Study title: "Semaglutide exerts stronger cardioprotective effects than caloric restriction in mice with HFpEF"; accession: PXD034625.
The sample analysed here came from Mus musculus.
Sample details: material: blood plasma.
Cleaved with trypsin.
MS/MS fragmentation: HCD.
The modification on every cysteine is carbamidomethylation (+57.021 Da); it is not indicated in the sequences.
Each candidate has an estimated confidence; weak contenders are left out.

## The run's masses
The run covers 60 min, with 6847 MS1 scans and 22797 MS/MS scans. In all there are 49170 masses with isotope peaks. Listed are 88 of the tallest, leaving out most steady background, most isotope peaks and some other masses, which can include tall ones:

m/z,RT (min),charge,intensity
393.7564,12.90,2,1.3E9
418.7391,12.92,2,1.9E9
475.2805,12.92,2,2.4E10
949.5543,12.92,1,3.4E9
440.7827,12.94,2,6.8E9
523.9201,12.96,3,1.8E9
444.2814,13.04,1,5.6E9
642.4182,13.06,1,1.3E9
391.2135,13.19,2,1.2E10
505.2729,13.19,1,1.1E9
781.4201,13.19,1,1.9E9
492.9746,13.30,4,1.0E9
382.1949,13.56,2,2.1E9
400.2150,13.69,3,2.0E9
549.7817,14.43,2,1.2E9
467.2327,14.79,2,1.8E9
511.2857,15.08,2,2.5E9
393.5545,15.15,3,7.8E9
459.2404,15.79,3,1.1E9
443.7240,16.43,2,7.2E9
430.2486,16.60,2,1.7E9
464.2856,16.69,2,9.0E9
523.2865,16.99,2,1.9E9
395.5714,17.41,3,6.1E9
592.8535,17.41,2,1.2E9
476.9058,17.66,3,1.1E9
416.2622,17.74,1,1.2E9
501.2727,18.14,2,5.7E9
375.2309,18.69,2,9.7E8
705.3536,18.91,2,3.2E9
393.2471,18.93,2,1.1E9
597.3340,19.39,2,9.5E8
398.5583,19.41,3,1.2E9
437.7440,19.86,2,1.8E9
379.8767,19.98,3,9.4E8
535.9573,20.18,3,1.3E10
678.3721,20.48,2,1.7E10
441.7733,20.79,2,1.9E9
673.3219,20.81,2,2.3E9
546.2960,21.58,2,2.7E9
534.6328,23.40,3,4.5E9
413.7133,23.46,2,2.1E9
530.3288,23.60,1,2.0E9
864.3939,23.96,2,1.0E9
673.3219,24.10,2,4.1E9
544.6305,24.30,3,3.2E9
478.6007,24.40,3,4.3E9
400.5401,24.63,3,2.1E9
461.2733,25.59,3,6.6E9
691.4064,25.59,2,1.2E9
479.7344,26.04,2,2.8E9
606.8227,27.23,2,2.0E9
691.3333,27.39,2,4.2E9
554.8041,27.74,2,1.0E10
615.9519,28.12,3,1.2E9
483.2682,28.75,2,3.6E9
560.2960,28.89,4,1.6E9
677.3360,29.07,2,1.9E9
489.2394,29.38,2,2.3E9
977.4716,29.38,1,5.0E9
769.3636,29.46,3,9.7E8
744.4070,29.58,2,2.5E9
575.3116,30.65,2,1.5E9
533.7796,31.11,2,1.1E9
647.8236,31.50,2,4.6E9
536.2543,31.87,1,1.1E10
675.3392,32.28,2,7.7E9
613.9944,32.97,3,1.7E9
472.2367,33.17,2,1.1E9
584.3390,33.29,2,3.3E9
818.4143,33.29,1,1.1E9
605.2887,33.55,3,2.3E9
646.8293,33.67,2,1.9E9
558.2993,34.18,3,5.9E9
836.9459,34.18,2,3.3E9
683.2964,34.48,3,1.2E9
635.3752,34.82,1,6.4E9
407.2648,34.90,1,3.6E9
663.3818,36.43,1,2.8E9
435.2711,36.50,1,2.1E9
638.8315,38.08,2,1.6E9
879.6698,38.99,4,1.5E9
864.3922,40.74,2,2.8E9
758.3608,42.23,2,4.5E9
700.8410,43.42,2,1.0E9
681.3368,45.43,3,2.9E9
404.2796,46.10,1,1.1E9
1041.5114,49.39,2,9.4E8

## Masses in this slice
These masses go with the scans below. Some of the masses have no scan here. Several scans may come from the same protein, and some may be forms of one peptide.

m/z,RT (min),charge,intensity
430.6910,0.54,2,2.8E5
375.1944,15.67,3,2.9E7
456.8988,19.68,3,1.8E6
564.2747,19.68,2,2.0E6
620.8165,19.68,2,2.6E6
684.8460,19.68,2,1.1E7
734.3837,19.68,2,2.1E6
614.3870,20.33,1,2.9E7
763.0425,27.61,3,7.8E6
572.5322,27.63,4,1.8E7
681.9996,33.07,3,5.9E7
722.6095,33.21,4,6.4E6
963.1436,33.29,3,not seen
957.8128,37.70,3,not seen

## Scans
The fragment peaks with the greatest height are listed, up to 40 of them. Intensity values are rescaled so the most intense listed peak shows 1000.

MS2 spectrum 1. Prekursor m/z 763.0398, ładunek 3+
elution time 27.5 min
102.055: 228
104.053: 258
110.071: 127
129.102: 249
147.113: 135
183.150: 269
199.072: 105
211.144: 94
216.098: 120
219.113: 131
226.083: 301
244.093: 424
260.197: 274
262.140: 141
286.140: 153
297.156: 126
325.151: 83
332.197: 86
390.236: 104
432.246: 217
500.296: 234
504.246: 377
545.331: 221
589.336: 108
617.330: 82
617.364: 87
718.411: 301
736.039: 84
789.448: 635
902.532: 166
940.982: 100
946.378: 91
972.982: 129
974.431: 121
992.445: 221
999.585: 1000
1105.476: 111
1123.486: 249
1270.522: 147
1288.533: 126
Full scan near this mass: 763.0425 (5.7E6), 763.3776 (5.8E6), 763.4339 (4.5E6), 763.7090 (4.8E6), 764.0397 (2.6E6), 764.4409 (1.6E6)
Candidate: ENVDNLHTSMM(ox)PLATNLKDK - 85%; or ENVDNLHTSM(ox)MPLATNLKDK - 10%
The site of the modification is ambiguous.
Assigned peaks under the best match:
a1: 102.06
imm M: 104.05
imm H: 110.07
y1-H2O: 129.10
y1: 147.11
int. PL-CO: 183.15
int. PL: 211.14
a2: 216.10
b2-H2O: 226.08
b2: 244.09
y2: 262.14
b3-H2O: 325.15
y3: 390.24
y9++: 500.30
y5: 617.36
y6: 718.41
y7: 789.45
y8: 902.53
y17-CH4SO++: 940.98
y17++: 972.98
b9-H2O: 992.45
y9: 999.59
b10-H2O: 1123.49
b11-H2O: 1270.52
b11: 1288.53

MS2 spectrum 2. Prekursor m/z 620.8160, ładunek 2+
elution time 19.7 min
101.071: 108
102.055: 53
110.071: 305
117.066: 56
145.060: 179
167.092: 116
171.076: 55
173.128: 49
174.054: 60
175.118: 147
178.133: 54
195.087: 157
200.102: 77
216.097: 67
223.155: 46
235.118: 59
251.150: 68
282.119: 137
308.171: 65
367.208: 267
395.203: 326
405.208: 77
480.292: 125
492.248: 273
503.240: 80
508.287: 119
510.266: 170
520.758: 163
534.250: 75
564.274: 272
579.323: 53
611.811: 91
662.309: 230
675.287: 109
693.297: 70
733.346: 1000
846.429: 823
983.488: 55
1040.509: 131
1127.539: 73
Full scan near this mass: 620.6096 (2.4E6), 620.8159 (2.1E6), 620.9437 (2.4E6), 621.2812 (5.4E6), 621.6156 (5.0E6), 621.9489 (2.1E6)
Candidate: LSGHLAQETER - 99%
Assigned peaks:
imm Q: 101.07
imm E: 102.06
imm H: 110.07
int. SG-CO: 117.07
int. SG: 145.06
int. GH-CO: 167.09
a2: 173.13
y1: 175.12
int. GH: 195.09
int. AQ: 200.10
int. HL-CO: 223.16
int. HL: 251.15
int. SGH: 282.12
int. GHL: 308.17
a4: 367.21
b4: 395.20
y3: 405.21
a5: 480.29
y8++: 492.25
b5: 508.29
y9++: 520.76
y4: 534.25
y10++: 564.27
b6: 579.32
p-H2O++: 611.81
y5: 662.31
y6: 733.35
y7: 846.43
y8: 983.49
y9: 1040.51
y10: 1127.54

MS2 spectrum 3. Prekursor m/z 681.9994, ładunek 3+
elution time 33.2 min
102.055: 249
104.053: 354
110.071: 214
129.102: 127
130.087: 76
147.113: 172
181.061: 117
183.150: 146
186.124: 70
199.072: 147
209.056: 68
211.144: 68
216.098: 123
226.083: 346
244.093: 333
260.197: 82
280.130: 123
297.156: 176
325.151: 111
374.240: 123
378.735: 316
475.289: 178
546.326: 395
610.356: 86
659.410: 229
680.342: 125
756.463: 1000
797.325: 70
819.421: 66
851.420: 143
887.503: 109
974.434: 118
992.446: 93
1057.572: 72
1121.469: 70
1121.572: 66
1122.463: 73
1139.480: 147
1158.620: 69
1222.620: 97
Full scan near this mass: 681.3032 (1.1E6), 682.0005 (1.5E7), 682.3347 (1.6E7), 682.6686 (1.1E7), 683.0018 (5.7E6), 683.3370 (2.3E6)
Relative to scan 1, this peptide measures about 243.12 Da lighter. Shared peaks include that scan's b2 and y1. Moved by the same mass: scan 1's y5 to 374.24 (y3 here), y6 to 475.29 (y4 here), y7 to 546.33 (y5 here), y8 to 659.41 (y6 here), y9 to 756.46 (y7 here).
Candidate: ENVDNLHTSM(ox)MPLATNLK - 98%
Assigned peaks:
a1: 102.06
imm M: 104.05
imm H: 110.07
y1-H2O: 129.10
y1-NH3: 130.09
y1: 147.11
int. PL-CO: 183.15
int. PL: 211.14
a2: 216.10
b2-H2O: 226.08
b2: 244.09
y2: 260.20
b3-H2O: 325.15
y3: 374.24
y7++: 378.74
y4: 475.29
y5: 546.33
int. PLATNL: 610.36
y6: 659.41
y12++: 680.34
y7: 756.46
y15-CH4SO++: 819.42
y15++: 851.42
y8: 887.50
b9-H2O: 992.45
y10-CH4SO: 1057.57
y10: 1121.57
b10-H2O: 1139.48
y11-CH4SO: 1158.62
y11: 1222.62

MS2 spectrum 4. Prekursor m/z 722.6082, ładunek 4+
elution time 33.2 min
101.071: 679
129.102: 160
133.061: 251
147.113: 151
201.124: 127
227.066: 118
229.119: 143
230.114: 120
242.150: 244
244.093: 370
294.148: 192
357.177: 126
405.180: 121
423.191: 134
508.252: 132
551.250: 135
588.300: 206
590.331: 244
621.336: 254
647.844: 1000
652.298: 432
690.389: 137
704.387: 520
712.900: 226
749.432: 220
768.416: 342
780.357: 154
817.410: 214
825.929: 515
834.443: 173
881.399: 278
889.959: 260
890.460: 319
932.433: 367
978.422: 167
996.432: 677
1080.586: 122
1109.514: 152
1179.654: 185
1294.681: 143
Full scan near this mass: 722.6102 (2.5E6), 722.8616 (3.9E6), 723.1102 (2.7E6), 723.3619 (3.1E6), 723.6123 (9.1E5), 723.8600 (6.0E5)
Candidate: LQEHLKPYAVDLQDQIN(deam)TQTQEM(ox)K - 99%
Assigned peaks:
imm Q: 101.07
y1-H2O: 129.10
y1: 147.11
int. DL-CO: 201.12
int. DL: 229.12
int. TQ: 230.11
b2: 242.15
int. QD: 244.09
y2: 294.15
int. DLQ: 357.18
y3-H2O: 405.18
y3: 423.19
b4: 508.25
y4: 551.25
y5-CH4SO: 588.30
b10++: 590.33
b5: 621.34
b11++: 647.84
y5: 652.30
b12++: 704.39
b6: 749.43
b13++: 768.42
y6: 780.36
b14-NH3++: 817.41
b14++: 825.93
y7: 881.40
b15++: 889.96
b15++ M+1: 890.46
y8-CH4SO: 932.43
y8-H2O: 978.42
y8: 996.43
b9: 1080.59
y9: 1109.51
b10: 1179.65
b11: 1294.68

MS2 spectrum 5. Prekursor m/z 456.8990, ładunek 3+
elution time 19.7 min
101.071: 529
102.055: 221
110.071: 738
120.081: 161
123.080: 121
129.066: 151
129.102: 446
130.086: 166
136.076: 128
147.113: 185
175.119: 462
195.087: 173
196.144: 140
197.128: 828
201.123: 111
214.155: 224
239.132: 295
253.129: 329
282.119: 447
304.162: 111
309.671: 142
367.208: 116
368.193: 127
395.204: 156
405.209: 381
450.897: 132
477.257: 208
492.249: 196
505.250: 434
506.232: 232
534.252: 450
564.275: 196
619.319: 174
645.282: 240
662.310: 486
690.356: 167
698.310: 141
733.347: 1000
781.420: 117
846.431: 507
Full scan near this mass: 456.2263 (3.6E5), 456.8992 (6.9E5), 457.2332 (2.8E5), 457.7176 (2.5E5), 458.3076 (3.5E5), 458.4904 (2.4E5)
Against scan 2, this peptide measures about 128.06 Da heavier. The two peak together, so the shorter may have broken off the longer in the ion source. Recurring here: that scan's y1, y3, y4, y5, y6, y7, y8++ and y10++.
Candidate: QLSGHLAQETER - 99%
Assigned peaks:
a1: 101.07
imm E: 102.06
imm H: 110.07
y1: 175.12
int. GH: 195.09
int. LS: 201.12
a2: 214.16
b5-H2O++: 253.13
int. SGH: 282.12
y2: 304.16
b6-H2O++: 309.67
b4-H2O: 368.19
int. LSGH: 395.20
y3: 405.21
p-H2O+++: 450.90
y8++: 492.25
b5-H2O: 505.25
b5-NH3: 506.23
y4: 534.25
y10++: 564.28
b6-NH3: 619.32
y5-NH3: 645.28
y5: 662.31
b7-NH3: 690.36
y6: 733.35
y7: 846.43

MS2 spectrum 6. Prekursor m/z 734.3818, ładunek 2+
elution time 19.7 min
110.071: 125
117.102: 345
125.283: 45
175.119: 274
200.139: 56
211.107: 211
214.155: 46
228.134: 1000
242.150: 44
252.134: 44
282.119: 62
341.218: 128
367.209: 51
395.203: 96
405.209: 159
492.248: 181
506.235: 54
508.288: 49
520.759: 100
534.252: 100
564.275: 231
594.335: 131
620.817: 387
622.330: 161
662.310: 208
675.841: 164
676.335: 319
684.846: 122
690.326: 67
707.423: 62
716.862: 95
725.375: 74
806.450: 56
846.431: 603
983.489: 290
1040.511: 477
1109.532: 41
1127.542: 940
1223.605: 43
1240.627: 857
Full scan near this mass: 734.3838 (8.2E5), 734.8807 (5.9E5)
Against scan 5, this peptide measures about 99.07 Da heavier. The two peak together, so the shorter may have broken off the longer in the ion source. The peaks in common include that scan's y1, y3, y4, y5, y7, y8++ and y10++.
Candidate: VQLSGHLAQETER - 99%
Assigned peaks:
imm H: 110.07
y1: 175.12
a2: 200.14
b2-NH3: 211.11
int. QL-CO: 214.16
b2: 228.13
int. QL: 242.15
int. SGH: 282.12
b3: 341.22
int. LSGH: 395.20
y3: 405.21
y8++: 492.25
y9++: 520.76
y4: 534.25
y10++: 564.28
a6: 594.34
y11++: 620.82
b6: 622.33
y5: 662.31
y12-H2O++: 675.84
y12-NH3++: 676.34
y12++: 684.85
p-H2O++: 725.38
b8: 806.45
y7: 846.43
y8: 983.49
y9: 1040.51
y10-H2O: 1109.53
y10: 1127.54
y11-NH3: 1223.61
y11: 1240.63

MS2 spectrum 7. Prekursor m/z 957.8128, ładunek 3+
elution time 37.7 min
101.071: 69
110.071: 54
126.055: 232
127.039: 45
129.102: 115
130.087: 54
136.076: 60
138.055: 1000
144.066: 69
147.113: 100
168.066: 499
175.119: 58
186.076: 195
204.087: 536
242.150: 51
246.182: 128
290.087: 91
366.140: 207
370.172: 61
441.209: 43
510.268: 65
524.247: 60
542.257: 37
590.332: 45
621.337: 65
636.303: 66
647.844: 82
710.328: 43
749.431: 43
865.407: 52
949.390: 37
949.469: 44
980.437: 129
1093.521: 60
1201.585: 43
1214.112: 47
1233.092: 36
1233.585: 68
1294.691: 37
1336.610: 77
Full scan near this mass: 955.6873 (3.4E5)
Against scan 4, the neutral mass is about 15.99 Da lighter. The peaks in common include that scan's b2, b5, b6, b10++, b11, b11++ and y1. Shifted by that mass: scan 4's y5 to 636.30, y7 to 865.41, y8 to 980.44, y9 to 1093.52.
Candidate: LQEHLKPYAVDLQDQIN(deam)TQTQEMK - 90%
Assigned peaks:
imm Q: 101.07
imm H: 110.07
y1-H2O: 129.10
y1-NH3: 130.09
imm Y: 136.08
y1: 147.11
b2: 242.15
b10++: 590.33
b5: 621.34
y5: 636.30
b11++: 647.84
b6: 749.43
y7: 865.41
y8: 980.44
y9: 1093.52
b11: 1294.69
y11: 1336.61

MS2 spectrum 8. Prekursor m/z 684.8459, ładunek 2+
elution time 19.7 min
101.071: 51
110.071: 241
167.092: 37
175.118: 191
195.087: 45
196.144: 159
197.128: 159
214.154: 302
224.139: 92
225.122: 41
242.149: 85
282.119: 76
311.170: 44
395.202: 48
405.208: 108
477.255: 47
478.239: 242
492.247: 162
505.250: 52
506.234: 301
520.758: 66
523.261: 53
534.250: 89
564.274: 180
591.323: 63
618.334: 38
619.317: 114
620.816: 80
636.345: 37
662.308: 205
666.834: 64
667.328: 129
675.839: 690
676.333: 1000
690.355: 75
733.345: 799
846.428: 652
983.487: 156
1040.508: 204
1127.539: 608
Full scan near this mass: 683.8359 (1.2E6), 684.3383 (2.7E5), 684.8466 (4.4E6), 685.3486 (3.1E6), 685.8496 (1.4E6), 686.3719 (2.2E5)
Same neutral mass as scan 5, in a different charge state and at about the same time. The peaks in common include scan 5's y1, y3, y4, y5, y6, y7, y8++ and y10++.
Candidate: QLSGHLAQETER - 99%
Assigned peaks:
a1: 101.07
imm H: 110.07
int. GH-CO: 167.09
y1: 175.12
int. GH: 195.09
a2: 214.15
b2-H2O: 224.14
b2-NH3: 225.12
b2: 242.15
int. SGH: 282.12
b3-H2O: 311.17
int. LSGH: 395.20
y3: 405.21
y8++: 492.25
b5-H2O: 505.25
b5-NH3: 506.23
y9++: 520.76
b5: 523.26
y4: 534.25
y10++: 564.27
b6-H2O: 618.33
b6-NH3: 619.32
y11++: 620.82
b6: 636.35
y5: 662.31
p-H2O++: 675.84
p-NH3++: 676.33
b7-NH3: 690.36
y6: 733.35
y7: 846.43
y8: 983.49
y9: 1040.51
y10: 1127.54

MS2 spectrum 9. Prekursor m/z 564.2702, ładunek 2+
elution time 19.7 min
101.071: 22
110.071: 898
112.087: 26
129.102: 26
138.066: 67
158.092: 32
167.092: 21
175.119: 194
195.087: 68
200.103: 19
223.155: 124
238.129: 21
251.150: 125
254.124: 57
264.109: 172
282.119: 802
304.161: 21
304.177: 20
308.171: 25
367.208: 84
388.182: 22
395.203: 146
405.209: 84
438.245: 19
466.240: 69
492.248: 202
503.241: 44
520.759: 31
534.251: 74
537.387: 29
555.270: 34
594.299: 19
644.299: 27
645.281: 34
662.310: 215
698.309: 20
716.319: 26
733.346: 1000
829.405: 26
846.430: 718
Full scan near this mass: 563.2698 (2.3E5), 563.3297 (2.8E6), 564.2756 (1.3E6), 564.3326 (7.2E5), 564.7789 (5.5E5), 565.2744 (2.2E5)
Against scan 2, this peptide measures about 113.09 Da lighter. The two peak together, so the shorter may have broken off the longer in the ion source. Recurring here: scan 2's y1, y3, y4, y5, y6, y7, y8++ and y9++. Moved by the same mass: scan 2's b4 to 282.12 (b3 here), b5 to 395.20 (b4 here), b6 to 466.24 (b5 here).
Candidate: SGHLAQETER - 90%
Assigned peaks:
imm Q: 101.07
imm H: 110.07
imm R-NH3: 112.09
y1-NH3: 158.09
int. GH-CO: 167.09
y1: 175.12
int. GH: 195.09
int. AQ: 200.10
int. HL-CO: 223.16
int. HL: 251.15
a3: 254.12
b3-H2O: 264.11
b3: 282.12
y2: 304.16
int. GHL: 308.17
a4: 367.21
y3-NH3: 388.18
b4: 395.20
y3: 405.21
a5: 438.25
b5: 466.24
y8++: 492.25
y9++: 520.76
y4: 534.25
p-H2O++: 555.27
b6: 594.30
y5-H2O: 644.30
y5-NH3: 645.28
y5: 662.31
y6-NH3: 716.32
y6: 733.35
y7-NH3: 829.41
y7: 846.43

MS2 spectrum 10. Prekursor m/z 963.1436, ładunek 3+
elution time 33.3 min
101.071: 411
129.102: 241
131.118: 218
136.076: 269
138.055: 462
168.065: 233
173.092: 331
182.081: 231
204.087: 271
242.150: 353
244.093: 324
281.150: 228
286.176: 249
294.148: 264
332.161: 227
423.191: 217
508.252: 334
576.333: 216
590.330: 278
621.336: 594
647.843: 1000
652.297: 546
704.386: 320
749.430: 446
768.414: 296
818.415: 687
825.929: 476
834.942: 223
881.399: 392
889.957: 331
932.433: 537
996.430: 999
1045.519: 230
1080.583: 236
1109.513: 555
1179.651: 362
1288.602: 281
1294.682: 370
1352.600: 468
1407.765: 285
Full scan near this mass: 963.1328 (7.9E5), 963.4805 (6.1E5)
Same neutral mass as scan 4, in a different charge state and at about the same time. Shared peaks include scan 4's b14++, b15++, y2, y3, y5, y7, y8 and y9.
Candidate: LQEHLKPYAVDLQDQIN(deam)TQTQEM(ox)K - 98%
Assigned peaks:
imm Q: 101.07
y1-H2O: 129.10
imm Y: 136.08
b2: 242.15
int. QD: 244.09
y2: 294.15
int. PYA: 332.16
y3: 423.19
b4: 508.25
b10++: 590.33
b5: 621.34
b11++: 647.84
y5: 652.30
b12++: 704.39
b6: 749.43
b13++: 768.41
b14++: 825.93
y7: 881.40
b15++: 889.96
y8-CH4SO: 932.43
y8: 996.43
y9-CH4SO: 1045.52
b9: 1080.58
y9: 1109.51
b10: 1179.65
y11-CH4SO: 1288.60
b11: 1294.68
y11: 1352.60
b12: 1407.77

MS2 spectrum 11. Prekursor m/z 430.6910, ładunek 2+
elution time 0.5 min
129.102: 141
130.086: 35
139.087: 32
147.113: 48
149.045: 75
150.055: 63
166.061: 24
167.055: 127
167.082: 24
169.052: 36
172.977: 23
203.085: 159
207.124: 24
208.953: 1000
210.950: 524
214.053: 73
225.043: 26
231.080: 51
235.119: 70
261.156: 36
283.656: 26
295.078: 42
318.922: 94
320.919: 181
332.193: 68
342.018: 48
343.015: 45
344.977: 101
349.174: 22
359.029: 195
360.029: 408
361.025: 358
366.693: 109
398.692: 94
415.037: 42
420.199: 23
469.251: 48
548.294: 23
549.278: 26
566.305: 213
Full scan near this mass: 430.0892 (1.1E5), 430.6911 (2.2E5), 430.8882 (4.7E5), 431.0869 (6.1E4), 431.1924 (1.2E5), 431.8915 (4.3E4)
Candidate: M(ox)M(ox)PHANK - 90%
Assigned peaks:
y1-H2O: 129.10
y1-NH3: 130.09
y1: 147.11
b2-CH4SO: 231.08
y2: 261.16
y5++: 283.66
b2: 295.08
y3: 332.19
p-CH4SO++: 398.69
y4: 469.25
y5-NH3: 549.28
y5: 566.31

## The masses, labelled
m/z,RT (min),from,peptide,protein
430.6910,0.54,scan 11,M(ox)M(ox)PHANK,Apoa4
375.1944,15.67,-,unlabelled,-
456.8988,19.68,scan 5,QLSGHLAQETER,Apoa4
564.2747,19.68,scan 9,SGHLAQETER,Apoa4
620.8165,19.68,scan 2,LSGHLAQETER,Apoa4
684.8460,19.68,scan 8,QLSGHLAQETER,Apoa4
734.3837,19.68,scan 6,VQLSGHLAQETER,Apoa4
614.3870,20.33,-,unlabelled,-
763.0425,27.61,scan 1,ENVDNLHTSMM(ox)PLATNLKDK (site uncertain),Apoa4
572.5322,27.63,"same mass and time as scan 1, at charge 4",ENVDNLHTSMM(ox)PLATNLKDK (site uncertain),Apoa4
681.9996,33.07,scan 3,ENVDNLHTSM(ox)MPLATNLK,Apoa4
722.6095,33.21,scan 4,LQEHLKPYAVDLQDQIN(deam)TQTQEM(ox)K,Apoa4
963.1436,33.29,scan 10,LQEHLKPYAVDLQDQIN(deam)TQTQEM(ox)K,Apoa4
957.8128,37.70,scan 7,LQEHLKPYAVDLQDQIN(deam)TQTQEMK,Apoa4

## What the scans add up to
- Scans 1, 2, 3, 4, 5, 6, 7, 8, 9, 10 and 11: 8 peptides of Apolipoprotein A-IV (Apoa4, P06728). These scans cover residues 85-97, 113-119, 131-154 and 170-189 of its 395 residues.